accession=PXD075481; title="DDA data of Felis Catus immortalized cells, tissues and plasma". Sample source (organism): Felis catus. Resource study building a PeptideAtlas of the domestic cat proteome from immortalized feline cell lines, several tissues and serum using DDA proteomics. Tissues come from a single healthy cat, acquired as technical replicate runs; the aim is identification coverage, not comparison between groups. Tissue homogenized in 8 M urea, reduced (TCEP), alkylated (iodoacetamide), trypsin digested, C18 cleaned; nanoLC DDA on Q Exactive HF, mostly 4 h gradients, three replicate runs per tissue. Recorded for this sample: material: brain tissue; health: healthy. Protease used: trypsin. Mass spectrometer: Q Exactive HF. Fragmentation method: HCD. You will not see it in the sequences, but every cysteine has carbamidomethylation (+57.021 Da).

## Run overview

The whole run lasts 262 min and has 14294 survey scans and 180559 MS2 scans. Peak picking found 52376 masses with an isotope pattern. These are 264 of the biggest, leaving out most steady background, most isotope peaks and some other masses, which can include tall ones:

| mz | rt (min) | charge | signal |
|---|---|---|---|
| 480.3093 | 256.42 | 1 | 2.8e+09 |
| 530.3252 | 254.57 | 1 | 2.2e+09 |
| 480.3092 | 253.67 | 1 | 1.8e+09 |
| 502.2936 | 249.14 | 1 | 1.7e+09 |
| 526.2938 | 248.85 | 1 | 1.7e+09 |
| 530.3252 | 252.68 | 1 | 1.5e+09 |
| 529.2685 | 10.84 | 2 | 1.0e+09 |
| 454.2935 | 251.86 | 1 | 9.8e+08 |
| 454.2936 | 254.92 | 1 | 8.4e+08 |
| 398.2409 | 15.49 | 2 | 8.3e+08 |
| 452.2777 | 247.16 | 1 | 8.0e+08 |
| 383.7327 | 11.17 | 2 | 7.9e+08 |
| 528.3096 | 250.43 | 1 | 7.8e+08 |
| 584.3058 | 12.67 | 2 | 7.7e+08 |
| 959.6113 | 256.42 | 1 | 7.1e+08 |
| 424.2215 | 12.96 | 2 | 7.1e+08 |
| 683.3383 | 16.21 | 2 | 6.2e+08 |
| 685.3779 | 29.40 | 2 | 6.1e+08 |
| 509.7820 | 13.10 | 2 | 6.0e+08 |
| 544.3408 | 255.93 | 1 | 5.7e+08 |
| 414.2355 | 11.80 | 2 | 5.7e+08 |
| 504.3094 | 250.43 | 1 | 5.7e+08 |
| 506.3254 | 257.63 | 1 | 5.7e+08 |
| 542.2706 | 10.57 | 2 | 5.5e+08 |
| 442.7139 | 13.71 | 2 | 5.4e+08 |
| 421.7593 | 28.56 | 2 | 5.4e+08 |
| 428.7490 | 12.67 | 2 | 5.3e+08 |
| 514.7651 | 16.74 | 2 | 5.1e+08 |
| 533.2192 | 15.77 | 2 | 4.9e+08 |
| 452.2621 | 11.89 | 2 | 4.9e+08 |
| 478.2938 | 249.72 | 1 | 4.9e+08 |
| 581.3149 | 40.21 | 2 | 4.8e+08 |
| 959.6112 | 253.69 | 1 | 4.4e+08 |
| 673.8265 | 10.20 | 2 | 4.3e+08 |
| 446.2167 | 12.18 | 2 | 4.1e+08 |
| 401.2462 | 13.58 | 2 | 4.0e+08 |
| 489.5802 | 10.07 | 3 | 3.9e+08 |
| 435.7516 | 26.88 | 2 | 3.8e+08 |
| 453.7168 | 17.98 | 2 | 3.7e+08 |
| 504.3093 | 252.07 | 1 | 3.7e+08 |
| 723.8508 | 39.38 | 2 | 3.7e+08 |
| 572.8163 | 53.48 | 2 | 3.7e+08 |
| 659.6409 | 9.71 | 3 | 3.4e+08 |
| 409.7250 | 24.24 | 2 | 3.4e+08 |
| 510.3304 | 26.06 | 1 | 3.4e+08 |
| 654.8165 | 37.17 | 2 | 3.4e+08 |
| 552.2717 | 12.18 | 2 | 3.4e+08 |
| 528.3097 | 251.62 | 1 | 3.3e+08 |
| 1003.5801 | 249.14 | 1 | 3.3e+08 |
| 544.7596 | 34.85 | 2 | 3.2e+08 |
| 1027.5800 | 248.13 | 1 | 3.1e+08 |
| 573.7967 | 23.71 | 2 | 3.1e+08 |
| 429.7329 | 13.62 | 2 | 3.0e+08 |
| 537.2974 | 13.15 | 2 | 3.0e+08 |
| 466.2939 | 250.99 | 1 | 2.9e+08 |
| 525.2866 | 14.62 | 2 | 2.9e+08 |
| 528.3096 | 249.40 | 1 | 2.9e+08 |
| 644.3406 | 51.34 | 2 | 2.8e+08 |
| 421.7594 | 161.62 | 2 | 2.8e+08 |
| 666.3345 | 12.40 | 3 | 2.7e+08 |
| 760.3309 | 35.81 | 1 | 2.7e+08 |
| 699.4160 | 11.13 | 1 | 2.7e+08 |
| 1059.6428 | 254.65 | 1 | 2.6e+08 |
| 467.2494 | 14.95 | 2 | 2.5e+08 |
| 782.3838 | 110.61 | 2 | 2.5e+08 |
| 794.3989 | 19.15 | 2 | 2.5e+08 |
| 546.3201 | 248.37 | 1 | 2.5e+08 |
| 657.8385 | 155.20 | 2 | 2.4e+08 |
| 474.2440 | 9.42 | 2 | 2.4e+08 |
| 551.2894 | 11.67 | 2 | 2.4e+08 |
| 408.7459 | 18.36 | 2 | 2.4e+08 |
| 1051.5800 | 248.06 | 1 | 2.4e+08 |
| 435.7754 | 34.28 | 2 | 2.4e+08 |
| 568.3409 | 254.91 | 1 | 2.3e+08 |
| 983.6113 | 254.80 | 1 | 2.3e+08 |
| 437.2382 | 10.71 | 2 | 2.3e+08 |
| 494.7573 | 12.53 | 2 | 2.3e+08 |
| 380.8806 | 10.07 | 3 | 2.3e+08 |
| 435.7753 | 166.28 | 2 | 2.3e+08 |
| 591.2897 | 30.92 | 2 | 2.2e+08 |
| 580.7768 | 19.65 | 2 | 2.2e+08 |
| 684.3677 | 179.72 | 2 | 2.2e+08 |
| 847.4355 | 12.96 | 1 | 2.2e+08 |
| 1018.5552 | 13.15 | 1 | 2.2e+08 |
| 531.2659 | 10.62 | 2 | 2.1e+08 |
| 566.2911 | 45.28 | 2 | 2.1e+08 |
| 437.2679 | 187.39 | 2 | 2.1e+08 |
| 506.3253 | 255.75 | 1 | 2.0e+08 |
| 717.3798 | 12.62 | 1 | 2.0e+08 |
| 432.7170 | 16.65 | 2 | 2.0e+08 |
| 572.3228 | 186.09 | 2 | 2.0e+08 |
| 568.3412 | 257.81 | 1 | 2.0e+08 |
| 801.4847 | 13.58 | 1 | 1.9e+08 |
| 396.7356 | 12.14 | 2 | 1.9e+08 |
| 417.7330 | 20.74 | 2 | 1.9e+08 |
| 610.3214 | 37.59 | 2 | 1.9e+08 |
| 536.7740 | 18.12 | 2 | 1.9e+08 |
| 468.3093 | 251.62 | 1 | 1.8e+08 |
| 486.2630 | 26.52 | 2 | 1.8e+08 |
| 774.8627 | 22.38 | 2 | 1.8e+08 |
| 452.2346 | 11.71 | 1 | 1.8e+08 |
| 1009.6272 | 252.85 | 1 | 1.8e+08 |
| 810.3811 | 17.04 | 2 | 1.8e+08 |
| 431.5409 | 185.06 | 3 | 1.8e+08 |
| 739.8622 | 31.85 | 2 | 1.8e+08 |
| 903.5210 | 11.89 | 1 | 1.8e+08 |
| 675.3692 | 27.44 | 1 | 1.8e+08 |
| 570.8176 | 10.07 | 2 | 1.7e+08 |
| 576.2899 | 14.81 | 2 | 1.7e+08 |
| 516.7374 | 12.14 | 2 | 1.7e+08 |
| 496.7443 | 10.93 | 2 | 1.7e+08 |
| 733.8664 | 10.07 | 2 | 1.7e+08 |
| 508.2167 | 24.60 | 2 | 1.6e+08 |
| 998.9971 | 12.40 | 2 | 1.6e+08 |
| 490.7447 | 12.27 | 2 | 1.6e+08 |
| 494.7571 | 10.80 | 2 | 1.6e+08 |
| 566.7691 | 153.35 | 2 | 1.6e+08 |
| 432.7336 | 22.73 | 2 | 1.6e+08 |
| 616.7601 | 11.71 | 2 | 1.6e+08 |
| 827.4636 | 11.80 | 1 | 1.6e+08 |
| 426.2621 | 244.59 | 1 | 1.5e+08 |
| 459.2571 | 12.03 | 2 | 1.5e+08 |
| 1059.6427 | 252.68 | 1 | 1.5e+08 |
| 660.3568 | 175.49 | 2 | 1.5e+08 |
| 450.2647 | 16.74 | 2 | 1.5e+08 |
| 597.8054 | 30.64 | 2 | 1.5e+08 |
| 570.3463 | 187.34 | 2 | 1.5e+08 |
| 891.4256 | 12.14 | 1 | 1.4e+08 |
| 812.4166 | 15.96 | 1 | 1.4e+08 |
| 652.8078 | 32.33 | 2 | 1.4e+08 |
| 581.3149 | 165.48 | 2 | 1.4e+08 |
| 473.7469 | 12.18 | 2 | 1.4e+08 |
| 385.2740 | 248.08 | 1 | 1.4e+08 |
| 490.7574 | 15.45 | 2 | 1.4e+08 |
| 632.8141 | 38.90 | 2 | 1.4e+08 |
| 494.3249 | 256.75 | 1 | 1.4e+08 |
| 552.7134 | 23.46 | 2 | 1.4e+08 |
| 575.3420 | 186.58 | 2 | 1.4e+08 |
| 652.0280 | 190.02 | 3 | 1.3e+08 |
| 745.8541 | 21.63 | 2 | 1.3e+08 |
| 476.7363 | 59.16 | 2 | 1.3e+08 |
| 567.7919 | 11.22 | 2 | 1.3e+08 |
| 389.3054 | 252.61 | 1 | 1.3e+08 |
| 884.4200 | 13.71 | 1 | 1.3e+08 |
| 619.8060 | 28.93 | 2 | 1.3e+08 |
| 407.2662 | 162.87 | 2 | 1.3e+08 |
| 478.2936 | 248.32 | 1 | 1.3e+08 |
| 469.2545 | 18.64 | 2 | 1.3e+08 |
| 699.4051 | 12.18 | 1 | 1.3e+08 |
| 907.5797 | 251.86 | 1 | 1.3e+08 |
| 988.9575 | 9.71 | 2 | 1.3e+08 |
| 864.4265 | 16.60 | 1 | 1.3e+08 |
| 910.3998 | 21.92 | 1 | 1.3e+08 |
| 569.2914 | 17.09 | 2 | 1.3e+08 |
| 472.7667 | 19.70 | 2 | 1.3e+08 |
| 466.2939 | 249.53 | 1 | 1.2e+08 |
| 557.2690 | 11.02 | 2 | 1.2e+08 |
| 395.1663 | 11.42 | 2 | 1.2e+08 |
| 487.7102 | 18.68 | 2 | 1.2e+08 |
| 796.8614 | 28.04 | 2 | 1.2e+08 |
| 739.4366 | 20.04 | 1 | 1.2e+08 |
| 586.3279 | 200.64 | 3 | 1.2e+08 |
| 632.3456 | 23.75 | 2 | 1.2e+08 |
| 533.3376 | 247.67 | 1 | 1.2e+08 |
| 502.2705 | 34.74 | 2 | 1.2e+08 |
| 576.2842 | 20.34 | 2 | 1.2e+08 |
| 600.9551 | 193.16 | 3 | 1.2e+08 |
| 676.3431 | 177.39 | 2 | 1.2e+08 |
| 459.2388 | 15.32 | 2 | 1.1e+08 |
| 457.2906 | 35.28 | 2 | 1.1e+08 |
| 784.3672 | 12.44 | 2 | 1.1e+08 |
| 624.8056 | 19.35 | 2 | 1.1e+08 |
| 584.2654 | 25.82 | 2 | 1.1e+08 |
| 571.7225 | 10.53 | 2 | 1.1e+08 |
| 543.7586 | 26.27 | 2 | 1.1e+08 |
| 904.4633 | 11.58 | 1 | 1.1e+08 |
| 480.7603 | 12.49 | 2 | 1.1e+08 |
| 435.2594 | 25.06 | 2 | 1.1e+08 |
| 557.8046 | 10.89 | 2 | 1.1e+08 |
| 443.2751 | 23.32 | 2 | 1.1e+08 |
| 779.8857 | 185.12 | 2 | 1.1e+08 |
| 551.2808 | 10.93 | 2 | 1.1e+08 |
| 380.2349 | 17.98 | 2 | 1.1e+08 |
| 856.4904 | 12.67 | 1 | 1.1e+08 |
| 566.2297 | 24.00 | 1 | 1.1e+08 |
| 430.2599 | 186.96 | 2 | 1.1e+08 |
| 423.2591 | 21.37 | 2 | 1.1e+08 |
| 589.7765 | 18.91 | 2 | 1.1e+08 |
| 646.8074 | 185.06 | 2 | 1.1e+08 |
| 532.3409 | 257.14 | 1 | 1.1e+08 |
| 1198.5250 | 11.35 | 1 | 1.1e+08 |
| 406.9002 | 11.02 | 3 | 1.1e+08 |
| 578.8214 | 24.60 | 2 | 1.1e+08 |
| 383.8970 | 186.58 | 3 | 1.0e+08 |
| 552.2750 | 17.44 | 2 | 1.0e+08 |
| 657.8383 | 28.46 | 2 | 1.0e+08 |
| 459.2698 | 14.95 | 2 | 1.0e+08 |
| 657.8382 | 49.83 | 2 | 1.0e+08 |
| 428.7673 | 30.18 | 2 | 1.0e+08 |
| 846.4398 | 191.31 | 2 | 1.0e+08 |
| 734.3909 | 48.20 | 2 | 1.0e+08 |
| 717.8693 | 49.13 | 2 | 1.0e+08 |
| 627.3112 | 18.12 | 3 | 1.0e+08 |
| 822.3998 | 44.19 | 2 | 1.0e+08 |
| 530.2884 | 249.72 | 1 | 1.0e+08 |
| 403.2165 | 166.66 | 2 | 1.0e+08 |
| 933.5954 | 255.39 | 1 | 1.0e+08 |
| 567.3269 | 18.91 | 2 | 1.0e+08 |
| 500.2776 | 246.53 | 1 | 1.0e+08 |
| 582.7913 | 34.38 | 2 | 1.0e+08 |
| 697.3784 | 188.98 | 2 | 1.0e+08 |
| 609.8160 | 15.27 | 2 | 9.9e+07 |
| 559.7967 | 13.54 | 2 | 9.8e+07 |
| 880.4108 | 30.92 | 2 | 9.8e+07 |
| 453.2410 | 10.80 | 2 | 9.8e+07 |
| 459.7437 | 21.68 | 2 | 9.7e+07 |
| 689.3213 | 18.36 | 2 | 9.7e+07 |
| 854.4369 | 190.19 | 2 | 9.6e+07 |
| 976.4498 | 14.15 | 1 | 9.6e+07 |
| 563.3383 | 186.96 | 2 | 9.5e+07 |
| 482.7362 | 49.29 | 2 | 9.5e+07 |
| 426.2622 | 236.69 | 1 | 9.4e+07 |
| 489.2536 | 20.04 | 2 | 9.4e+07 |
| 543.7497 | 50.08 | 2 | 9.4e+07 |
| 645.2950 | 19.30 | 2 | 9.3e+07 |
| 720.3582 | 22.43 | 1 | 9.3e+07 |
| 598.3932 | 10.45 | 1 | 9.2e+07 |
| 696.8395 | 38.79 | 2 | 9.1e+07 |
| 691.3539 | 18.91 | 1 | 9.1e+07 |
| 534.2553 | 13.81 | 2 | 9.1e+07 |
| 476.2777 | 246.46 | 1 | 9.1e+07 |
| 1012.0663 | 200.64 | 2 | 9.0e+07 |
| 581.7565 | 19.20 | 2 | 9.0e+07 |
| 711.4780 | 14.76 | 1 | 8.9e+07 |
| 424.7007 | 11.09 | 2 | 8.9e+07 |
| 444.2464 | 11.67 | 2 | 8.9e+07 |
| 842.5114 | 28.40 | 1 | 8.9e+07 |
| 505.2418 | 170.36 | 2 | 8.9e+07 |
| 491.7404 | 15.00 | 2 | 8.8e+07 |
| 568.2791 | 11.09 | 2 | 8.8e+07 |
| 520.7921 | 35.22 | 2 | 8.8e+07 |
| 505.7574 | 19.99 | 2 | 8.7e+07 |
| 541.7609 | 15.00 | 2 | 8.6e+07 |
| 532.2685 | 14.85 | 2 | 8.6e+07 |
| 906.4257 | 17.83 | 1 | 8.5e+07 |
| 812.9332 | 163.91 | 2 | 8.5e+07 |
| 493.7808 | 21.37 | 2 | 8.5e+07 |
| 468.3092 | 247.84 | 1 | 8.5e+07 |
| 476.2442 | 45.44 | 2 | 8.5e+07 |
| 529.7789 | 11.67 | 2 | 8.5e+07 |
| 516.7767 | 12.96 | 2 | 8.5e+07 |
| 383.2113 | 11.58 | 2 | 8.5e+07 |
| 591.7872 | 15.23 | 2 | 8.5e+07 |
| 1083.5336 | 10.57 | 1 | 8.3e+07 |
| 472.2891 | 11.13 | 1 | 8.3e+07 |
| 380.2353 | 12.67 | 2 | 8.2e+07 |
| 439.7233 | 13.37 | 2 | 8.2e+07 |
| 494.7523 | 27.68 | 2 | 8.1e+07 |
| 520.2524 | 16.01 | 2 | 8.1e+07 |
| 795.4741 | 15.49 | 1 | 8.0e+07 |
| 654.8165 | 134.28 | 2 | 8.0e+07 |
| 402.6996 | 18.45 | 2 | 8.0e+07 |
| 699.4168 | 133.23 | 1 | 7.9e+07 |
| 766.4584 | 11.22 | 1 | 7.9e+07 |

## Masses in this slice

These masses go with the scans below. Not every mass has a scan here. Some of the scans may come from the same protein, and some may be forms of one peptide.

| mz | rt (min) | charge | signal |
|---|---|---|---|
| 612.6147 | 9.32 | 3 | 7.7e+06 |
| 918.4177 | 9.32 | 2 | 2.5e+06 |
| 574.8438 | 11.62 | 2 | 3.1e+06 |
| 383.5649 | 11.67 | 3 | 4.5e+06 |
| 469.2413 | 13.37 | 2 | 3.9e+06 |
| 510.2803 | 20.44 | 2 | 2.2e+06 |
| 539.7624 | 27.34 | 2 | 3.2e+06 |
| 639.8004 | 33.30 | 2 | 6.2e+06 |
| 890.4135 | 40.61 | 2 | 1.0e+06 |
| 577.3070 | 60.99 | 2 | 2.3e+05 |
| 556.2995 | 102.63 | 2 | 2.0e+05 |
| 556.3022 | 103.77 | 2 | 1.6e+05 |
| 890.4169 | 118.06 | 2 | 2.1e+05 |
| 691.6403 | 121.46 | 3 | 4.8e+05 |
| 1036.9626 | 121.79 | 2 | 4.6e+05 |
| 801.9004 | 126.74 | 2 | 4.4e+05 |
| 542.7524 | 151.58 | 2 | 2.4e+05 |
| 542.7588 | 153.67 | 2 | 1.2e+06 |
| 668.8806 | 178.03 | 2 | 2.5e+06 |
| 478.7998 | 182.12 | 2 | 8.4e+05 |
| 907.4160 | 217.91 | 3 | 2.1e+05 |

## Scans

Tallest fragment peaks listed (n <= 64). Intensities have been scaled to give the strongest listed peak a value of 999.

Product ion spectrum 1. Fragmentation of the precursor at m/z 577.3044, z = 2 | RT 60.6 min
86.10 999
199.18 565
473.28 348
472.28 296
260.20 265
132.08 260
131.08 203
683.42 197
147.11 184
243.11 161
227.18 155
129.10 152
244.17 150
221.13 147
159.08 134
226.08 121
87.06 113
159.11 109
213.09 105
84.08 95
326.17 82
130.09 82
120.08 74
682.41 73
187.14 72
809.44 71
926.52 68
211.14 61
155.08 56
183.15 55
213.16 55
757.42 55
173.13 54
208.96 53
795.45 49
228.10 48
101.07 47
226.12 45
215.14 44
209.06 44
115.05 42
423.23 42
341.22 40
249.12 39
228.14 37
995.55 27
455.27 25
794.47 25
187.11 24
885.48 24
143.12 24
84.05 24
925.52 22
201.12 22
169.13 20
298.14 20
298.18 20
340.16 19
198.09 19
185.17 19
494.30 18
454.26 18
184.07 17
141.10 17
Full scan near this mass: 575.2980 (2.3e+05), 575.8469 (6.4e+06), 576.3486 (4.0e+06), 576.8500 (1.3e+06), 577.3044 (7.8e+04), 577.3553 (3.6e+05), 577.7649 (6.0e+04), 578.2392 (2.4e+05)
Candidate peptides:
- SASVDSLTFVK, high, 90%
Fragment assignments:
| m/z | ion |
|---|---|
| 84.08 | immonium K-NH3 |
| 86.10 | immonium L/I |
| 120.08 | immonium F |
| 129.10 | y1-H2O |
| 130.09 | y1-NH3 |
| 131.08 | a2 |
| 147.11 | y1 |
| 159.08 | b2 |
| 228.10 | b3-H2O |
| 494.30 | y4 |
| 809.44 | y7 |
| 995.55 | y9 |

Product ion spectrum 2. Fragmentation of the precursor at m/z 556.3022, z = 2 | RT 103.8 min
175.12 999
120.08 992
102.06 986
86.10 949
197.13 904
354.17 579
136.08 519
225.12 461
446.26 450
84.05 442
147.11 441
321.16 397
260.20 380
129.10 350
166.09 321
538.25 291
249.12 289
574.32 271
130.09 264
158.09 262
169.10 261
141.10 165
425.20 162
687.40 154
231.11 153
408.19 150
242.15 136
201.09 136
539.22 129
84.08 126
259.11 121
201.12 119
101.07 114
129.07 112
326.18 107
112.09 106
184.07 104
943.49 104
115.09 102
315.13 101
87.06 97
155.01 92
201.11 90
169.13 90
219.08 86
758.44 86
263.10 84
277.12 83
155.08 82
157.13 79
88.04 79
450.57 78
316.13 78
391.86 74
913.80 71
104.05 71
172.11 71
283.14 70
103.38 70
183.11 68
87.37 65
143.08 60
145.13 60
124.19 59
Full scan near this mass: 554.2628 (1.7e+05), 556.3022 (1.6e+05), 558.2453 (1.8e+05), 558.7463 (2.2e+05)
Candidate peptides:
- [-17.0265]-QIEALQGEIK, very high, 99%
Fragment assignments:
| m/z | ion |
|---|---|
| 84.05 | a1 |
| 84.08 | immonium K-NH3 |
| 86.10 | immonium L/I |
| 101.07 | immonium Q |
| 102.06 | immonium E |
| 129.10 | y1-H2O |
| 130.09 | y1-NH3 |
| 147.11 | y1 |
| 197.13 | a2 |
| 225.12 | b2 |
| 260.20 | y2 |
| 354.17 | b3 |
| 425.20 | b4 |
| 446.26 | y4 |
| 574.32 | y5 |
| 687.40 | y6 |
| 758.44 | y7 |

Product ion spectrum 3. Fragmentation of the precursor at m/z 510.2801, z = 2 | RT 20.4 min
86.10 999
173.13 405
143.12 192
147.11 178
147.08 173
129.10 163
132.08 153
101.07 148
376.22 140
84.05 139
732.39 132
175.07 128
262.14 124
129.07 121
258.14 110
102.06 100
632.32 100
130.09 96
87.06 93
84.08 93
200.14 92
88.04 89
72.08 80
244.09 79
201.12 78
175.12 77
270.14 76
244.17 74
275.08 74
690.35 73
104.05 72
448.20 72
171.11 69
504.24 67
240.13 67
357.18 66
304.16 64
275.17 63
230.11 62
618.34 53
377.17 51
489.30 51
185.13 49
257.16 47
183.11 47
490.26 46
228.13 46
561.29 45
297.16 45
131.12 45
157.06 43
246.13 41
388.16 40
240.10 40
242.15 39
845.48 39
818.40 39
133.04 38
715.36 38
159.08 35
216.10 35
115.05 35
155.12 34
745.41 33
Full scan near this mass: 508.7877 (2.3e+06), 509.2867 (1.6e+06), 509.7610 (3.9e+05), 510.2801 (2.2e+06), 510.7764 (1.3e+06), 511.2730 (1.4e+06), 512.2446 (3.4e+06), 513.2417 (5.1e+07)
Candidate peptides:
- SSLNELTQK, high, 90%
Fragment assignments:
| m/z | ion |
|---|---|
| 84.05 | immonium E-H2O |
| 84.08 | immonium K-NH3 |
| 86.10 | immonium L/I |
| 87.06 | immonium N |
| 101.07 | immonium Q |
| 102.06 | immonium E |
| 129.10 | y1-H2O |
| 130.09 | y1-NH3 |
| 147.08 | a2 |
| 147.11 | y1 |
| 157.06 | b2-H2O |
| 175.07 | b2 |
| 257.16 | y2-H2O |
| 258.14 | y2-NH3 |
| 270.14 | b3-H2O |
| 275.17 | y2 |
| 357.18 | internal LNE |
| 376.22 | y3 |
| 489.30 | y4 |
| 618.34 | y5 |
| 715.36 | y6-NH3 |
| 732.39 | y6 |
| 845.48 | y7 |

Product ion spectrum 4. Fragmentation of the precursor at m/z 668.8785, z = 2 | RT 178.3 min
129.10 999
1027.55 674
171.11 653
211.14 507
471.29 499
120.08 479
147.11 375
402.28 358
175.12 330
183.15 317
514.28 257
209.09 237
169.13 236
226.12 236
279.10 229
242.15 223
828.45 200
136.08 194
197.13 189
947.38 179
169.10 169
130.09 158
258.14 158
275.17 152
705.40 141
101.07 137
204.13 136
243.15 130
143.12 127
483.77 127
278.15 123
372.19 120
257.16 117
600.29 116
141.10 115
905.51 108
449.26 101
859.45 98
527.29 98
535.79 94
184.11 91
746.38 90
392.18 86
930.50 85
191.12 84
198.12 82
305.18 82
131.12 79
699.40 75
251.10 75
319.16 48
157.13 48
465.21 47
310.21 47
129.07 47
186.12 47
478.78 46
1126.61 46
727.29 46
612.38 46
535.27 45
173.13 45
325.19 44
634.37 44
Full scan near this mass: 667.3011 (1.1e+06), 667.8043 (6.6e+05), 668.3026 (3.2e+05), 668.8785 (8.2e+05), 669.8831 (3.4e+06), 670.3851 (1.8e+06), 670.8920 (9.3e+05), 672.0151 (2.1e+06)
Candidate peptides:
- LPVPALQQSLDR, very high, 99%
Fragment assignments:
| m/z | ion |
|---|---|
| 101.07 | immonium Q |
| 175.12 | y1 |
| 183.15 | a2 |
| 211.14 | b2 |
| 310.21 | b3 |
| 514.28 | y9²⁺ |
| 746.38 | y6 |
| 859.45 | y7 |
| 930.50 | y8 |
| 1027.55 | y9 |
| 1126.61 | y10 |

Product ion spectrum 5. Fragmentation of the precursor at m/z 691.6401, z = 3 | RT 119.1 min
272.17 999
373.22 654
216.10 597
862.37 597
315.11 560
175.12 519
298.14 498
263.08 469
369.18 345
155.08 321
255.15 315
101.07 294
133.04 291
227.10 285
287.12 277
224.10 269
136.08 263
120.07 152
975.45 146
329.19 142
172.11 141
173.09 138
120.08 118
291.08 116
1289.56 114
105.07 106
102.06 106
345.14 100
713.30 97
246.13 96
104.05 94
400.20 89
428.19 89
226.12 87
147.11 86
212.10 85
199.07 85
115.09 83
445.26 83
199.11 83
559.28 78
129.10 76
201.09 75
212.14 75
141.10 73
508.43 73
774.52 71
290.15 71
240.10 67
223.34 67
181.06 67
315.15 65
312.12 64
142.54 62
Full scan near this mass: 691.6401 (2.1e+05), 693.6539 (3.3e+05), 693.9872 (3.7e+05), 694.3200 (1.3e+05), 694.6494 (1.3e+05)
Candidate peptides:
- SQEAPEAAPGCIGDMADTPR, very high, 99%
Fragment assignments:
| m/z | ion |
|---|---|
| 101.07 | immonium Q |
| 102.06 | immonium E |
| 104.05 | immonium M |
| 133.04 | immonium C(cam) |
| 155.08 | internal PG |
| 173.09 | internal EA-CO |
| 175.12 | y1 |
| 199.07 | b2-NH3 |
| 199.11 | internal TP |
| 201.09 | internal EA |
| 216.10 | b2 |
| 226.12 | internal APG |
| 227.10 | internal PE |
| 255.15 | y2-NH3 |
| 272.17 | y2 |
| 298.14 | internal EAP |
| 315.11 | internal PGC |
| 345.14 | b3 |
| 369.18 | internal APEA |
| 373.22 | y3 |
| 428.19 | internal PGCI |
| 559.28 | y5 |
| 862.37 | y8 |
| 975.45 | y9 |
| 1289.56 | y12 |

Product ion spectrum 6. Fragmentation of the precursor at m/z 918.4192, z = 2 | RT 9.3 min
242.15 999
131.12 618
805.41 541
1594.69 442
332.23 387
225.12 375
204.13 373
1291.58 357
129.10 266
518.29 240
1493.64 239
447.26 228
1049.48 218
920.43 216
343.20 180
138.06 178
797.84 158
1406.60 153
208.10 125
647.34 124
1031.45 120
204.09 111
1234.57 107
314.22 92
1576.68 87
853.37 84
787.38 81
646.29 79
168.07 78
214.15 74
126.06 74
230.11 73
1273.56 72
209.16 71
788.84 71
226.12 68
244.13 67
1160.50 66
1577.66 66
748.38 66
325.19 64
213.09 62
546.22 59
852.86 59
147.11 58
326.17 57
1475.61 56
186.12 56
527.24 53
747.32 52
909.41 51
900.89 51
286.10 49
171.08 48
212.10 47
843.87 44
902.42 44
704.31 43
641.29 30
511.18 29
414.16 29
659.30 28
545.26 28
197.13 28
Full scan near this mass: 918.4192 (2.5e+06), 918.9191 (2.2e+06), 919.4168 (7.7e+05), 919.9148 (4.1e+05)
Candidate peptides:
- LQTSDGGQEDGTEADKGK, very high, 99%
Fragment assignments:
| m/z | ion |
|---|---|
| 129.10 | y1-H2O |
| 147.11 | y1 |
| 186.12 | y2-H2O |
| 204.13 | y2 |
| 212.10 | internal QT-H2O |
| 214.15 | a2 |
| 225.12 | b2-NH3 |
| 230.11 | internal QT |
| 242.15 | b2 |
| 244.13 | internal DK |
| 314.22 | y3-H2O |
| 325.19 | b3-H2O |
| 326.17 | b3-NH3 |
| 332.23 | y3 |
| 343.20 | b3 |
| 447.26 | y4 |
| 518.29 | y5 |
| 527.24 | b5-H2O |
| 545.26 | b5 |
| 641.29 | b7-H2O |
| 646.29 | y13²⁺ |
| 647.34 | y6 |
| 659.30 | b7 |
| 747.32 | y15²⁺ |
| 748.38 | y7 |
| 788.84 | y16-H2O²⁺ |
| 797.84 | y16²⁺ |
| 805.41 | y8 |
| 852.86 | y17-H2O²⁺ |
| 853.37 | y17-NH3²⁺ |
| 902.42 | y9-H2O |
| 909.41 | p-H2O²⁺ |
| 920.43 | y9 |
| 1031.45 | y10-H2O |
| 1049.48 | y10 |
| 1160.50 | y11-NH3 |
| 1234.57 | y12 |
| 1273.56 | y13-H2O |
| 1291.58 | y13 |
| 1406.60 | y14 |
| 1475.61 | y15-H2O |
| 1493.64 | y15 |
| 1576.68 | y16-H2O |
| 1577.66 | y16-NH3 |
| 1594.69 | y16 |

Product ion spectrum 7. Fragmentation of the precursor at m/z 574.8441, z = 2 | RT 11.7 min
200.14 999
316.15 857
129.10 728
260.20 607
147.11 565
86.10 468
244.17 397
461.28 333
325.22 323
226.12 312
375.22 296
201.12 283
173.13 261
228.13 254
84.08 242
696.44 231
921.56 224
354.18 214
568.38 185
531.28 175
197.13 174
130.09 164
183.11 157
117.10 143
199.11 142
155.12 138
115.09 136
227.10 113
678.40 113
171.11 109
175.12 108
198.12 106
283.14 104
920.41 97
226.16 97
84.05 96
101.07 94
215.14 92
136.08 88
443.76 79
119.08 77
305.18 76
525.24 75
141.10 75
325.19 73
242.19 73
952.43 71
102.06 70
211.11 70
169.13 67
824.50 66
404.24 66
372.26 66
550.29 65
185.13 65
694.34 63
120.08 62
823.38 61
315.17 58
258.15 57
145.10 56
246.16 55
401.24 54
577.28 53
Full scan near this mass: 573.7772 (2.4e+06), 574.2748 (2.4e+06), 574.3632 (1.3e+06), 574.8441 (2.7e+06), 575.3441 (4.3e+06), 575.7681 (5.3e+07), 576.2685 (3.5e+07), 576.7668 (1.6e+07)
Candidate peptides:
- NIPQGAPVKPK, very high, 99%
Fragment assignments:
| m/z | ion |
|---|---|
| 84.05 | immonium Q-NH3 |
| 84.08 | immonium K-NH3 |
| 86.10 | immonium L/I |
| 101.07 | immonium Q |
| 129.10 | y1-H2O |
| 130.09 | y1-NH3 |
| 147.11 | y1 |
| 200.14 | a2 |
| 211.11 | b2-NH3 |
| 226.12 | internal GAP |
| 226.16 | y2-H2O |
| 228.13 | b2 |
| 244.17 | y2 |
| 283.14 | internal PQG |
| 325.19 | b3 |
| 325.22 | internal PVK |
| 354.18 | internal PQGA |
| 372.26 | y3 |
| 404.24 | y8-NH3²⁺ |
| 461.28 | y9²⁺ |
| 550.29 | internal PQGAPV |
| 568.38 | y5 |
| 696.44 | y7 |
| 824.50 | y8 |

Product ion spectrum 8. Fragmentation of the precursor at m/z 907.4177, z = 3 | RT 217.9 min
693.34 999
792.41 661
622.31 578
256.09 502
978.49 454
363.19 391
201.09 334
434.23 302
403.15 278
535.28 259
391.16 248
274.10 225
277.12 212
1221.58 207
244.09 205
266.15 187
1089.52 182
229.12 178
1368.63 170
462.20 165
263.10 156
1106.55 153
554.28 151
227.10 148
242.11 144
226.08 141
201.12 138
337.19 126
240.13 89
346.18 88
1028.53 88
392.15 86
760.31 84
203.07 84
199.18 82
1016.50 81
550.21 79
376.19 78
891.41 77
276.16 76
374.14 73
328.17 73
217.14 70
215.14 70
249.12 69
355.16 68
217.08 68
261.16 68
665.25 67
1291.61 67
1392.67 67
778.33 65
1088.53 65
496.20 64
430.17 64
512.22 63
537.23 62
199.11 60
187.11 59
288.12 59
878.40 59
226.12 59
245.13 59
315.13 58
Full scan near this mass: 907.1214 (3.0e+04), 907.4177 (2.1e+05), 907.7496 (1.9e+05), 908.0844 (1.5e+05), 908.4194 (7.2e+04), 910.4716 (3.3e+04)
Candidate peptides:
- DSAEFDLLFENAFDQWVASTASEK, very high, 99%
Fragment assignments:
| m/z | ion |
|---|---|
| 201.09 | internal AE |
| 201.12 | internal DL-CO |
| 203.07 | b2 |
| 217.08 | internal SE |
| 226.08 | internal EN-H2O |
| 229.12 | internal DL |
| 244.09 | internal EN |
| 249.12 | internal EF-CO |
| 256.09 | b3-H2O |
| 261.16 | internal LF |
| 263.10 | internal FD |
| 274.10 | b3 |
| 276.16 | y2 |
| 277.12 | internal EF |
| 288.12 | internal SAE |
| 315.13 | internal ENA |
| 363.19 | y3 |
| 376.19 | internal FDL |
| 391.16 | internal FEN |
| 403.15 | b4 |
| 430.17 | internal DQW |
| 462.20 | internal FENA |
| 535.28 | y5 |
| 550.21 | b5 |
| 622.31 | y6 |
| 665.25 | b6 |
| 693.34 | y7 |
| 760.31 | b7-H2O |
| 778.33 | b7 |
| 792.41 | y8 |
| 891.41 | b8 |
| 978.49 | y9 |
| 1088.53 | y10-H2O |
| 1089.52 | y10-NH3 |
| 1106.55 | y10 |
| 1221.58 | y11 |
| 1368.63 | y12 |

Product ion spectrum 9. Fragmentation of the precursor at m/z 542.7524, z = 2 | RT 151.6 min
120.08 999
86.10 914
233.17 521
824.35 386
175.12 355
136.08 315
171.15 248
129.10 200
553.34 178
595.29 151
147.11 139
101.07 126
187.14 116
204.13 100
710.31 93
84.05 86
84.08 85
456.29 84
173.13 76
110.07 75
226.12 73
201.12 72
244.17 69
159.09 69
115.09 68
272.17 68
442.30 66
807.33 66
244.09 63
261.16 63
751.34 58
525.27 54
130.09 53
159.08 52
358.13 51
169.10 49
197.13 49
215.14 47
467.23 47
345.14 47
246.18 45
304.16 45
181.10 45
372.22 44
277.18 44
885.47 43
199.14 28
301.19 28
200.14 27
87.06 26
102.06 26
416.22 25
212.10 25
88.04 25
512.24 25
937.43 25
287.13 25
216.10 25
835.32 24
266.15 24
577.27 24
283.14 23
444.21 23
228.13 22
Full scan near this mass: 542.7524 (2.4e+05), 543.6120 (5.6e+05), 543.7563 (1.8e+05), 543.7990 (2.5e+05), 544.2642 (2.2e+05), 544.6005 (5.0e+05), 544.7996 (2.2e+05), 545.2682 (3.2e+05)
Candidate peptides:
- FINDQYER, very high, 99%
Fragment assignments:
| m/z | ion |
|---|---|
| 84.05 | immonium E-H2O |
| 86.10 | immonium L/I |
| 87.06 | immonium N |
| 88.04 | immonium D |
| 101.07 | immonium Q |
| 102.06 | immonium E |
| 120.08 | immonium F |
| 136.08 | immonium Y |
| 175.12 | y1 |
| 200.14 | internal IN-CO |
| 216.10 | internal DQ-CO |
| 228.13 | internal IN |
| 233.17 | a2 |
| 244.09 | internal DQ |
| 261.16 | b2 |
| 287.13 | y2-NH3 |
| 304.16 | y2 |
| 358.13 | internal NDQ |
| 467.23 | y3 |
| 577.27 | y4-H2O |
| 595.29 | y4 |
| 710.31 | y5 |
| 807.33 | y6-NH3 |
| 824.35 | y6 |
| 937.43 | y7 |

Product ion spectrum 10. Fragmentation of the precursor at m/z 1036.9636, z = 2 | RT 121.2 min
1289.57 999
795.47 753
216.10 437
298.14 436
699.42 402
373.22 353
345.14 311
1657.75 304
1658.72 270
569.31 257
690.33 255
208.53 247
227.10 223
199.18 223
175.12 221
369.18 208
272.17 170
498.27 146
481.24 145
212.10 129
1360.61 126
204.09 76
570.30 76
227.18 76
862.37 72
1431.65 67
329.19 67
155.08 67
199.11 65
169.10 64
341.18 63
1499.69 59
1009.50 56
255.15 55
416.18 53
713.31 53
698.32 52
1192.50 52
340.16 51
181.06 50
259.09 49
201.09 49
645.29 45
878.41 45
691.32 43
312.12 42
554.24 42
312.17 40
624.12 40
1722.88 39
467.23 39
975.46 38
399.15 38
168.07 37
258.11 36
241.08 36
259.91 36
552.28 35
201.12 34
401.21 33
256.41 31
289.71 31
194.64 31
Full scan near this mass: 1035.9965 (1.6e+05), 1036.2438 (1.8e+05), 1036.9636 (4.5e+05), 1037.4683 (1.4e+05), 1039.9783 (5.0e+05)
Same neutral mass as scan 5, in a different charge state, but 2 min later. Shared peaks include that scan's b2, b3, y1, y2, y3, y8, y9 and y12.
Candidate peptides:
- SQEAPEAAPGCIGDMADTPR, very high, 99%
Fragment assignments:
| m/z | ion |
|---|---|
| 155.08 | internal PG |
| 169.10 | internal AP |
| 175.12 | y1 |
| 199.11 | internal TP |
| 201.09 | internal EA |
| 216.10 | b2 |
| 227.10 | internal PE |
| 255.15 | y2-NH3 |
| 272.17 | y2 |
| 298.14 | internal EAP |
| 345.14 | b3 |
| 369.18 | internal APEA |
| 373.22 | y3 |
| 399.15 | b4-NH3 |
| 416.18 | b4 |
| 645.29 | y12²⁺ |
| 690.33 | y6 |
| 713.31 | b7 |
| 862.37 | y8 |
| 975.46 | y9 |
| 1192.50 | y11 |
| 1289.57 | y12 |
| 1360.61 | y13 |
| 1431.65 | y14 |
| 1657.75 | y16 |

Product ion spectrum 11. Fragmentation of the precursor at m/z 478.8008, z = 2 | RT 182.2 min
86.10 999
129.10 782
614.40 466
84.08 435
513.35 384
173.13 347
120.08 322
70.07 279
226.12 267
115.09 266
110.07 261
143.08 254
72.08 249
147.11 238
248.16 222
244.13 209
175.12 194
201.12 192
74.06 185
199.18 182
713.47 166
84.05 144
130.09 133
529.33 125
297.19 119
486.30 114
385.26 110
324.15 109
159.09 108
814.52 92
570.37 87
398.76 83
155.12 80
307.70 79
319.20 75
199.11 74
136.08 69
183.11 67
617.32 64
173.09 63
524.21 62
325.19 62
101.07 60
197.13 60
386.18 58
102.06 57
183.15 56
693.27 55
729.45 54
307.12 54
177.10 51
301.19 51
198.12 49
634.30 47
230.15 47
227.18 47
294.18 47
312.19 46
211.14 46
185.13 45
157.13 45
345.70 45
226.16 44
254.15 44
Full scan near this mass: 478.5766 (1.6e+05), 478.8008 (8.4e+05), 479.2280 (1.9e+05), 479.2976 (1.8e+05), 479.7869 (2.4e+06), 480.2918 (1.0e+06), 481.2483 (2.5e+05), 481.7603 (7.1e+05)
Candidate peptides:
- AATVTPLRK, very high, 99%
Fragment assignments:
| m/z | ion |
|---|---|
| 70.07 | immonium P |
| 72.08 | immonium V |
| 74.06 | immonium T |
| 84.08 | immonium K-NH3 |
| 86.10 | immonium L/I |
| 115.09 | a2 |
| 129.10 | y1-H2O |
| 130.09 | y1-NH3 |
| 143.08 | b2 |
| 147.11 | y1 |
| 173.09 | internal AT |
| 173.13 | internal TV-CO |
| 183.11 | internal TV-H2O |
| 183.15 | internal PL-CO |
| 199.11 | internal TP |
| 201.12 | internal TV |
| 211.14 | internal PL |
| 226.12 | b3-H2O |
| 244.13 | b3 |
| 294.18 | internal TPL-H2O |
| 307.70 | y5²⁺ |
| 312.19 | internal TPL |
| 325.19 | b4-H2O |
| 398.76 | y7-H2O²⁺ |
| 513.35 | y4 |
| 614.40 | y5 |
| 713.47 | y6 |
| 814.52 | y7 |

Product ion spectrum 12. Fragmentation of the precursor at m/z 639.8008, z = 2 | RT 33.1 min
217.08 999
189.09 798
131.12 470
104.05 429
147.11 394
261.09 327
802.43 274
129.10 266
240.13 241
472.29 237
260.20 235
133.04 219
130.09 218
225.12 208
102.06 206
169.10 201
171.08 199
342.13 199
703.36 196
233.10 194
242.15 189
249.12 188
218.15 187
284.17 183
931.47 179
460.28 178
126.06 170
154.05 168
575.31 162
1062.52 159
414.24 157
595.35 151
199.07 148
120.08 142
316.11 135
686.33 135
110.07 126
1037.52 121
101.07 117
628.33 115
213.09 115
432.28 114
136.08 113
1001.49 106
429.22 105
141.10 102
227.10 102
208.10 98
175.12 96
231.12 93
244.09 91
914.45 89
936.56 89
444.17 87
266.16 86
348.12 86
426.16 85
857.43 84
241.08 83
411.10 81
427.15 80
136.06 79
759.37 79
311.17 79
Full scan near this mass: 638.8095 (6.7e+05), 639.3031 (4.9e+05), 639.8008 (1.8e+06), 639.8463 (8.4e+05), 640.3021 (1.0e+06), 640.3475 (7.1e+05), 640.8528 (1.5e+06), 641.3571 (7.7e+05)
Candidate peptides:
- EFSGPCQPLSR at M+1, moderate, 80%
Fragment assignments:
| m/z | ion |
|---|---|
| 101.07 | immonium Q |
| 102.06 | a1 |
| 120.08 | immonium F |
| 133.04 | immonium C(cam) |
| 175.12 | y1 |
| 249.12 | a2 |
| 429.22 | y7²⁺ |
| 472.29 | y4 |
| 857.43 | y7 |
| 914.45 | y8 |
| 1001.49 | y9 |

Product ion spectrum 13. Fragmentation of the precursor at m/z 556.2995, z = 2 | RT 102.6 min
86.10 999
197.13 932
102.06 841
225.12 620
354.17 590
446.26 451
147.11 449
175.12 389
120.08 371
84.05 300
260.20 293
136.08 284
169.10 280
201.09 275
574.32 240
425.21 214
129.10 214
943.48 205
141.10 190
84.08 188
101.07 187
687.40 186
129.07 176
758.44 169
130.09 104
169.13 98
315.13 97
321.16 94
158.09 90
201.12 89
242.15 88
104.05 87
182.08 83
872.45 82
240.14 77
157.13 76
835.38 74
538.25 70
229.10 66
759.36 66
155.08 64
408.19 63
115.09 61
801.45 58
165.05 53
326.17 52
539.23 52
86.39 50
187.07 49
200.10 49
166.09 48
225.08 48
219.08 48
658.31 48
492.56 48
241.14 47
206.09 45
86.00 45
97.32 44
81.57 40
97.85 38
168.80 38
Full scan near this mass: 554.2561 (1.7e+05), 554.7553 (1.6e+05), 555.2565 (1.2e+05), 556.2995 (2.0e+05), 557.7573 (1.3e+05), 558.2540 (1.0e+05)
Same precursor as scan 2. The peaks in common include that scan's b3, b4, y1, y2, y4, y5, y6 and y7.
Candidate peptides:
- [-17.0265]-QIEALQGEIK, very high, 99%
Fragment assignments:
| m/z | ion |
|---|---|
| 84.05 | a1 |
| 84.08 | immonium K-NH3 |
| 86.10 | immonium L/I |
| 101.07 | immonium Q |
| 102.06 | immonium E |
| 129.10 | y1-H2O |
| 130.09 | y1-NH3 |
| 147.11 | y1 |
| 187.07 | internal GE |
| 197.13 | a2 |
| 201.09 | internal EA |
| 225.12 | b2 |
| 242.15 | internal LQ |
| 260.20 | y2 |
| 326.17 | a3 |
| 354.17 | b3 |
| 425.21 | b4 |
| 446.26 | y4 |
| 574.32 | y5 |
| 687.40 | y6 |
| 758.44 | y7 |
| 835.38 | b8-NH3 |

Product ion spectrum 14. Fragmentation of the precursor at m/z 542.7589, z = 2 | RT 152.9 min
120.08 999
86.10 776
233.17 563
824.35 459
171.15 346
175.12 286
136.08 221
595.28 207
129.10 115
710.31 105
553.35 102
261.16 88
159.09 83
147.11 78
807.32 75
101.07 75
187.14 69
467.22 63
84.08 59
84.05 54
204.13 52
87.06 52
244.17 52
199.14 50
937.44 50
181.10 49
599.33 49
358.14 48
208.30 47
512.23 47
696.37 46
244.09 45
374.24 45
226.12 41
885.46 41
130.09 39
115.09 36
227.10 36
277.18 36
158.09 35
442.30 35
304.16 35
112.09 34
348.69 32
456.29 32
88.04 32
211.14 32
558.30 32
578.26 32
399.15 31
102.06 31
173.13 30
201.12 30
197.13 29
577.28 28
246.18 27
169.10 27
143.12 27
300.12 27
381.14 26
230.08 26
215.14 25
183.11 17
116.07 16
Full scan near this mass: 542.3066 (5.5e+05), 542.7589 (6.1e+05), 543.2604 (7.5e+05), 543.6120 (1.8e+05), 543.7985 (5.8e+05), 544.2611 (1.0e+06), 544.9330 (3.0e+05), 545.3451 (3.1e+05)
The same precursor as scan 9. Shared peaks include scan 9's b2, y1, y2, y3, y4, y5, y6 and y7.
Candidate peptides:
- FINDQYER, very high, 99%
Fragment assignments:
| m/z | ion |
|---|---|
| 84.05 | immonium E-H2O |
| 86.10 | immonium L/I |
| 87.06 | immonium N |
| 88.04 | immonium D |
| 101.07 | immonium Q |
| 102.06 | immonium E |
| 112.09 | immonium R-NH3 |
| 120.08 | immonium F |
| 136.08 | immonium Y |
| 158.09 | y1-NH3 |
| 175.12 | y1 |
| 230.08 | internal ND |
| 233.17 | a2 |
| 244.09 | internal DQ |
| 261.16 | b2 |
| 304.16 | y2 |
| 358.14 | internal NDQ |
| 467.22 | y3 |
| 577.28 | y4-H2O |
| 578.26 | y4-NH3 |
| 595.28 | y4 |
| 710.31 | y5 |
| 807.32 | y6-NH3 |
| 824.35 | y6 |
| 937.44 | y7 |

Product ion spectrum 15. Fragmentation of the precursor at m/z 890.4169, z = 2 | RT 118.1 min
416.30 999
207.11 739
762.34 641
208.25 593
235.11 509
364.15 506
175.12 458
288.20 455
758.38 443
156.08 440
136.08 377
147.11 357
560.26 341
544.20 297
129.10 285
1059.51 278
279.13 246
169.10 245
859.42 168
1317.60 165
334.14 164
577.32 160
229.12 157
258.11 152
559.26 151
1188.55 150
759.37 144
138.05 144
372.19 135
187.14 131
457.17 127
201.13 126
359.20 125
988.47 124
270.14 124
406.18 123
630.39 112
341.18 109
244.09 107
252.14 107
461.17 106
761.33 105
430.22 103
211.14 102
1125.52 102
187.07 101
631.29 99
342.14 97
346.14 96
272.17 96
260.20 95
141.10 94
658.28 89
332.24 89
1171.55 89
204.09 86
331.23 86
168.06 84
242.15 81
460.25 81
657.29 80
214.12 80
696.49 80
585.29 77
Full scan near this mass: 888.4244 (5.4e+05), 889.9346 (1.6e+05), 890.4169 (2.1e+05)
Candidate peptides:
- SFEVEEAETPNSTPSR, very high, 99%
Fragment assignments:
| m/z | ion |
|---|---|
| 175.12 | y1 |
| 207.11 | a2 |
| 235.11 | b2 |
| 346.14 | b3-H2O |
| 359.20 | y3 |
| 364.15 | b3 |
| 430.22 | y8²⁺ |
| 460.25 | y4 |
| 758.38 | y7 |
| 859.42 | y8 |
| 988.47 | y9 |
| 1059.51 | y10 |
| 1188.55 | y11 |
| 1317.60 | y12 |

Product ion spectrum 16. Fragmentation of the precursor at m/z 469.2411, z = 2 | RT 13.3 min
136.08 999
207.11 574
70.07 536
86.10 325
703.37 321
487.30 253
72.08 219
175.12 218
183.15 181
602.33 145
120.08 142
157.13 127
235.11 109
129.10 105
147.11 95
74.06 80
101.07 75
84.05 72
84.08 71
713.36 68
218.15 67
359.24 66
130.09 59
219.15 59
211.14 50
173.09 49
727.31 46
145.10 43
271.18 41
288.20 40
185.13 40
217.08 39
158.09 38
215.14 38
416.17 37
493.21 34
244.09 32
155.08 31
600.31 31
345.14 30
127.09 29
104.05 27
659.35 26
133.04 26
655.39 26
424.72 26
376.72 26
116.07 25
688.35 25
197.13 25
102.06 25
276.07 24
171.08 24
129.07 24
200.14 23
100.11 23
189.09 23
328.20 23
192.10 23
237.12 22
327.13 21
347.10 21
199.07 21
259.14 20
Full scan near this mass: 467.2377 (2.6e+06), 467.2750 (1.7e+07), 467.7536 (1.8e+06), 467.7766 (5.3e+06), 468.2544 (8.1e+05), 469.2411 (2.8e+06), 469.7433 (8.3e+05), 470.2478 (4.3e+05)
Candidate peptides:
- AYTDQAIR, very high, 99%
Fragment assignments:
| m/z | ion |
|---|---|
| 74.06 | immonium T |
| 84.05 | immonium Q-NH3 |
| 86.10 | immonium L/I |
| 101.07 | immonium Q |
| 136.08 | immonium Y |
| 157.13 | internal AI-CO |
| 158.09 | y1-NH3 |
| 175.12 | y1 |
| 185.13 | internal AI |
| 189.09 | internal TD-CO |
| 199.07 | internal TD-H2O |
| 207.11 | a2 |
| 217.08 | internal TD |
| 235.11 | b2 |
| 244.09 | internal DQ |
| 271.18 | y2-NH3 |
| 288.20 | y2 |
| 327.13 | internal TDQ-H2O |
| 345.14 | internal TDQ |
| 359.24 | y3 |
| 424.72 | y7-H2O²⁺ |
| 487.30 | y4 |
| 602.33 | y5 |
| 703.37 | y6 |

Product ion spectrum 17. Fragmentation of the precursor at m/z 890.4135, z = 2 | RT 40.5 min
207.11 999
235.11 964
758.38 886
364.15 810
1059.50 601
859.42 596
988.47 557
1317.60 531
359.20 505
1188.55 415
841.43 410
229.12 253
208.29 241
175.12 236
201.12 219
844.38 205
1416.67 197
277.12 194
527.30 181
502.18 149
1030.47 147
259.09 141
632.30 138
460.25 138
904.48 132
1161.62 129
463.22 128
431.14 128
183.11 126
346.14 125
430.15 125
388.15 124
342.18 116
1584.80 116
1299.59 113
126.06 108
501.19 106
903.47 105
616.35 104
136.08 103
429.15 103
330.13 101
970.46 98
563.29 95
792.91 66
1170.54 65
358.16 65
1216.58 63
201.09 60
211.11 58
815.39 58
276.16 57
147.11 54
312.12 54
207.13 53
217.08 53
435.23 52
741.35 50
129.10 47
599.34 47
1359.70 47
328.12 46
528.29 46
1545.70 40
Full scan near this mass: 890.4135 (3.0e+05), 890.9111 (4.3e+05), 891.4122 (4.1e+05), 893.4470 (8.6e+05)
Same precursor as scan 15, but 78 min earlier. Recurring here: scan 15's y3, y4, y7, y8, y9, y10, y11 and y12.
Candidate peptides:
- SFEVEEAETPNSTPSR, very high, 99%
Fragment assignments:
| m/z | ion |
|---|---|
| 175.12 | y1 |
| 201.09 | internal EA |
| 201.12 | internal EV-CO |
| 207.11 | a2 |
| 211.11 | internal EV-H2O |
| 229.12 | internal EV |
| 235.11 | b2 |
| 259.09 | internal EE |
| 277.12 | internal FE |
| 312.12 | internal EEA-H2O |
| 330.13 | internal EEA |
| 342.18 | y3-NH3 |
| 346.14 | b3-H2O |
| 358.16 | internal EVE |
| 359.20 | y3 |
| 364.15 | b3 |
| 460.25 | y4 |
| 463.22 | b4 |
| 741.35 | y7-NH3 |
| 758.38 | y7 |
| 859.42 | y8 |
| 970.46 | y9-H2O |
| 988.47 | y9 |
| 1059.50 | y10 |
| 1170.54 | y11-H2O |
| 1188.55 | y11 |
| 1299.59 | y12-H2O |
| 1317.60 | y12 |
| 1416.67 | y13 |
| 1545.70 | y14 |

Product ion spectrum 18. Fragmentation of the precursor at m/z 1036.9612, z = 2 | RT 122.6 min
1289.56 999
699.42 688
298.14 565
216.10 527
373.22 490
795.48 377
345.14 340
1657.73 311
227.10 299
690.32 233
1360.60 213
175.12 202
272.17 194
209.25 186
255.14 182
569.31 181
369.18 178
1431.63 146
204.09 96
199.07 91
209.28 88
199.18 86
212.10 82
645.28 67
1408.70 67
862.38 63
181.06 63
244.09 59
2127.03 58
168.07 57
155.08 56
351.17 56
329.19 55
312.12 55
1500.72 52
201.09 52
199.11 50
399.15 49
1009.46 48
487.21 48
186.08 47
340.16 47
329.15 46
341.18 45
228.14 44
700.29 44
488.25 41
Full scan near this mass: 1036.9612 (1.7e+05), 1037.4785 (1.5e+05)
Same precursor as scan 10. Shared peaks include that scan's y3, y6, y8, y12, y12²⁺, y13, y14 and y16.
Candidate peptides:
- SQEAPEAAPGCIGDMADTPR, very high, 99%
Fragment assignments:
| m/z | ion |
|---|---|
| 155.08 | internal PG |
| 175.12 | y1 |
| 199.07 | b2-NH3 |
| 199.11 | internal TP |
| 201.09 | internal EA |
| 216.10 | b2 |
| 227.10 | internal PE |
| 255.14 | y2-NH3 |
| 272.17 | y2 |
| 298.14 | internal EAP |
| 329.15 | internal QEA |
| 345.14 | b3 |
| 369.18 | internal APEA |
| 373.22 | y3 |
| 399.15 | b4-NH3 |
| 488.25 | y4 |
| 645.28 | y12²⁺ |
| 690.32 | y6 |
| 862.38 | y8 |
| 1289.56 | y12 |
| 1360.60 | y13 |
| 1431.63 | y14 |
| 1657.73 | y16 |

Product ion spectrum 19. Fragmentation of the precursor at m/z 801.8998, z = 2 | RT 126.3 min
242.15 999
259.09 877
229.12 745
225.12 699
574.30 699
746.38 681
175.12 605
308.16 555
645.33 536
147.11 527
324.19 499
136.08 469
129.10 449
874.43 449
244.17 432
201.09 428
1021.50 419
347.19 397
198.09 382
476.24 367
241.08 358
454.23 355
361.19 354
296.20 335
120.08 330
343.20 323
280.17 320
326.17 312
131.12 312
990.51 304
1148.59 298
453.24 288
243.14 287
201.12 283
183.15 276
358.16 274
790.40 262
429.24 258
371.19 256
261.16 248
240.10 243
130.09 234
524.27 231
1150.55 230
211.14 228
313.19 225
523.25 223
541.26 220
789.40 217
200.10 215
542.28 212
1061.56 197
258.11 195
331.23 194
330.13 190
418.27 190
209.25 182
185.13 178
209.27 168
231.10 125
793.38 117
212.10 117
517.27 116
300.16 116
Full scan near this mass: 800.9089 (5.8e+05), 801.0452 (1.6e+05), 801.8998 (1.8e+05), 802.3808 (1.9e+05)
Candidate peptides:
- [-17.0265]-QLVEEFQTAGGVGER, very high, 99%
Fragment assignments:
| m/z | ion |
|---|---|
| 120.08 | immonium F |
| 175.12 | y1 |
| 225.12 | b2 |
| 296.20 | a3 |
| 324.19 | b3 |
| 358.16 | internal VEE |
| 361.19 | y3 |
| 453.24 | b4 |
| 517.27 | y5 |
| 574.30 | y6 |
| 645.33 | y7 |
| 746.38 | y8 |
| 793.38 | p-NH3²⁺ |
| 1150.55 | y11 |

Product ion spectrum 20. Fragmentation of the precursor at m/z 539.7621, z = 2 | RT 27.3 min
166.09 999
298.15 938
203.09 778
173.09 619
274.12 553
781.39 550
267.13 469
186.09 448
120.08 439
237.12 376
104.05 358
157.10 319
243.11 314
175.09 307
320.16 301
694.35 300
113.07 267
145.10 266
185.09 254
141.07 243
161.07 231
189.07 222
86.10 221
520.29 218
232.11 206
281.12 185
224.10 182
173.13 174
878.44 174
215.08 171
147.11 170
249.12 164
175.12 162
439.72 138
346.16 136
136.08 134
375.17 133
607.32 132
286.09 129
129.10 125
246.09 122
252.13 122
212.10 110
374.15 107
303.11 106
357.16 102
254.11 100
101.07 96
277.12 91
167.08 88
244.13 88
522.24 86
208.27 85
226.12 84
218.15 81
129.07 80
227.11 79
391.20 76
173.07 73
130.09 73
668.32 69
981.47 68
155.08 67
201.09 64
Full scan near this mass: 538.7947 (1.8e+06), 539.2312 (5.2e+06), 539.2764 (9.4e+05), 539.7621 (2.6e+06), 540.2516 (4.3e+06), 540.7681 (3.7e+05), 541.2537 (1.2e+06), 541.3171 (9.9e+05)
Candidate peptides:
- [+42.0106]-ASPSSSPTFR, very high, 99%
Fragment assignments:
| m/z | ion |
|---|---|
| 120.08 | immonium F |
| 173.09 | a2 |
| 175.12 | y1 |
| 201.09 | b2 |
| 391.20 | y7²⁺ |
| 439.72 | y8²⁺ |
| 520.29 | y4 |
| 607.32 | y5 |
| 694.35 | y6 |
| 781.39 | y7 |
| 878.44 | y8 |

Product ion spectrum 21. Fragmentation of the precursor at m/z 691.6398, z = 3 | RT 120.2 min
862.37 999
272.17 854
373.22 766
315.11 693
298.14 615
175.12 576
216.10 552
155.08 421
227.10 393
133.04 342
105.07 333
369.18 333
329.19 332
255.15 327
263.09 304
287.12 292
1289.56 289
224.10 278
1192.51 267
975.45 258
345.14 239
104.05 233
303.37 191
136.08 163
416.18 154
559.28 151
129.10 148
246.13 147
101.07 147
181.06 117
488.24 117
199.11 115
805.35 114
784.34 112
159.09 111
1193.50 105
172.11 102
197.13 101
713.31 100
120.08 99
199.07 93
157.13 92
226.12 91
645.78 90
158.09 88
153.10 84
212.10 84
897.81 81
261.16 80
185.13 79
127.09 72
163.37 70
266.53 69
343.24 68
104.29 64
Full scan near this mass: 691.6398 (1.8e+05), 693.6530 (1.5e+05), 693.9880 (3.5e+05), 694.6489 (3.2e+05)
Same precursor as scan 5. Shared peaks include that scan's b3, y1, y2, y3, y5, y8, y9 and y12.
Candidate peptides:
- SQEAPEAAPGCIGDMADTPR, very high, 99%
Fragment assignments:
| m/z | ion |
|---|---|
| 101.07 | immonium Q |
| 104.05 | immonium M |
| 127.09 | internal PG-CO |
| 133.04 | immonium C(cam) |
| 155.08 | internal PG |
| 158.09 | y1-NH3 |
| 175.12 | y1 |
| 199.07 | b2-NH3 |
| 199.11 | internal TP |
| 216.10 | b2 |
| 226.12 | internal APG |
| 227.10 | internal PE |
| 255.15 | y2-NH3 |
| 272.17 | y2 |
| 298.14 | internal EAP |
| 315.11 | internal PGC |
| 345.14 | b3 |
| 369.18 | internal APEA |
| 373.22 | y3 |
| 416.18 | b4 |
| 488.24 | y4 |
| 559.28 | y5 |
| 713.31 | b7 |
| 784.34 | b8 |
| 805.35 | y7 |
| 862.37 | y8 |
| 975.45 | y9 |
| 1192.51 | y11 |
| 1193.50 | b12-H2O |
| 1289.56 | y12 |

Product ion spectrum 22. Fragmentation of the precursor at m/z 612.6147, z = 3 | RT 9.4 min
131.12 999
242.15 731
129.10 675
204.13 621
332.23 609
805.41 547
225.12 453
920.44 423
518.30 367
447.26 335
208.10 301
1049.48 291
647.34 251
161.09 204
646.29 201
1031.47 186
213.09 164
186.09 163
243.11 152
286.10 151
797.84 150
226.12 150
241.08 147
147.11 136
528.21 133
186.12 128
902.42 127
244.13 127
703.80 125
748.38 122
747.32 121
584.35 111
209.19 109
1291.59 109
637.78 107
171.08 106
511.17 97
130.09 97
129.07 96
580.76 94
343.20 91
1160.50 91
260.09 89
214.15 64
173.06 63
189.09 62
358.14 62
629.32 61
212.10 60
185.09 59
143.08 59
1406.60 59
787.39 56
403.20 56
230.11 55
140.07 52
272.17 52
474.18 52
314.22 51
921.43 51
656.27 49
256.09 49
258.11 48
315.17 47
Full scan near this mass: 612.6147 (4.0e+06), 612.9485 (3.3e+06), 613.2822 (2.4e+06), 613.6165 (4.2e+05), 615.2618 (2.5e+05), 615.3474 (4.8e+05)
The same neutral mass as scan 6, at another charge and at about the same time. The peaks in common include scan 6's y8, y9, y10, y13, y13²⁺, y14, y15²⁺ and y16²⁺.
Candidate peptides:
- LQTSDGGQEDGTEADKGK, very high, 99%
Fragment assignments:
| m/z | ion |
|---|---|
| 129.10 | y1-H2O |
| 130.09 | y1-NH3 |
| 147.11 | y1 |
| 161.09 | internal TS-CO |
| 171.08 | internal TS-H2O |
| 173.06 | internal DG |
| 186.09 | internal GQ |
| 186.12 | y2-H2O |
| 189.09 | internal TS |
| 204.13 | y2 |
| 212.10 | internal QT-H2O |
| 214.15 | a2 |
| 225.12 | b2-NH3 |
| 230.11 | internal QT |
| 242.15 | b2 |
| 243.11 | internal GGQ |
| 244.13 | internal DK |
| 258.11 | internal QE |
| 260.09 | internal SDG |
| 314.22 | y3-H2O |
| 315.17 | y6-H2O²⁺ |
| 332.23 | y3 |
| 343.20 | b3 |
| 358.14 | internal DGGQ |
| 403.20 | y8²⁺ |
| 447.26 | y4 |
| 518.30 | y5 |
| 580.76 | y11-NH3²⁺ |
| 629.32 | y6-H2O |
| 637.78 | y13-NH3²⁺ |
| 646.29 | y13²⁺ |
| 647.34 | y6 |
| 703.80 | y14²⁺ |
| 747.32 | y15²⁺ |
| 748.38 | y7 |
| 787.39 | y8-H2O |
| 797.84 | y16²⁺ |
| 805.41 | y8 |
| 902.42 | y9-H2O |
| 920.44 | y9 |
| 1031.47 | y10-H2O |
| 1049.48 | y10 |
| 1160.50 | y11-NH3 |
| 1291.59 | y13 |
| 1406.60 | y14 |

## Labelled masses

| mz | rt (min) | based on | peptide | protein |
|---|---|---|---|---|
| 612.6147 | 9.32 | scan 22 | LQTSDGGQEDGTEADKGK | TRPV2 |
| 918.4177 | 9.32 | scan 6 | LQTSDGGQEDGTEADKGK | TRPV2 |
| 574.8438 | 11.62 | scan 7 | NIPQGAPVKPK | NNT |
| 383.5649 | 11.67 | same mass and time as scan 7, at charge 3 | NIPQGAPVKPK | NNT |
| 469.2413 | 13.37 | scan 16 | AYTDQAIR | CRAT |
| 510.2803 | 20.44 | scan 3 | SSLNELTQK | EEA1 |
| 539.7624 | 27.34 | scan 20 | [+42.0106]-ASPSSSPTFR | TRPV2 |
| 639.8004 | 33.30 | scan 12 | EFSGPCQPLSR at M+1 (uncertain) | TRPV2, if the peptide is right |
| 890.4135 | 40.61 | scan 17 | SFEVEEAETPNSTPSR | SEPTIN9 |
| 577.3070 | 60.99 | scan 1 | SASVDSLTFVK | CRAT |
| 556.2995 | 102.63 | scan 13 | [-17.0265]-QIEALQGEIK | EEA1 |
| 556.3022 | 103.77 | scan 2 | [-17.0265]-QIEALQGEIK | EEA1 |
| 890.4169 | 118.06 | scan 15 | SFEVEEAETPNSTPSR | SEPTIN9 |
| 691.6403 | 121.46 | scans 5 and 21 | SQEAPEAAPGCIGDMADTPR | SEPTIN9 |
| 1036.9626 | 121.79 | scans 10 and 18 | SQEAPEAAPGCIGDMADTPR | SEPTIN9 |
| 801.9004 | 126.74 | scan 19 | [-17.0265]-QLVEEFQTAGGVGER | CRAT |
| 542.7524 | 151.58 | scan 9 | FINDQYER | SEPTIN9 |
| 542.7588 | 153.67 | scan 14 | FINDQYER | SEPTIN9 |
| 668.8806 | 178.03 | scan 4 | LPVPALQQSLDR | CRAT |
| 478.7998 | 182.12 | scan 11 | AATVTPLRK | NNT |
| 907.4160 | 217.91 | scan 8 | DSAEFDLLFENAFDQWVASTASEK | STXBP6 |

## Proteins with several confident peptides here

- Scans 1, 4, 16 and 19: 4 peptides of Choline/carnitine acyltransferase domain-containing protein (CRAT, A0ABI7XV32). These scans cover residues 38-49, 68-82, 470-480 and 505-512 of its 626 residues.
- Scans 2, 3 and 13: 2 peptides of Early endosome antigen 1 (EEA1, A0ABI7XHW7). These scans cover residues 294-302 and 981-990 of its 1418 residues.
- Scans 5, 9, 10, 14, 15, 17, 18 and 21: 3 peptides of Septin-type G domain-containing protein (SEPTIN9, A0ABI8A1R4). These scans cover residues 99-114, 306-325 and 450-457 of its 652 residues.
- Scans 6, 20 and 22: 2 peptides of Ion transport domain-containing protein (TRPV2, A0ABI7XUU4). These scans cover residues 2-29 of its 766 residues. Scan 12 may belong here too.
- Scans 7 and 11: 2 peptides of proton-translocating NAD(P)(+) transhydrogenase (NNT, A0ABI7ZK95). These scans cover residues 445-455 and 465-473 of its 1088 residues.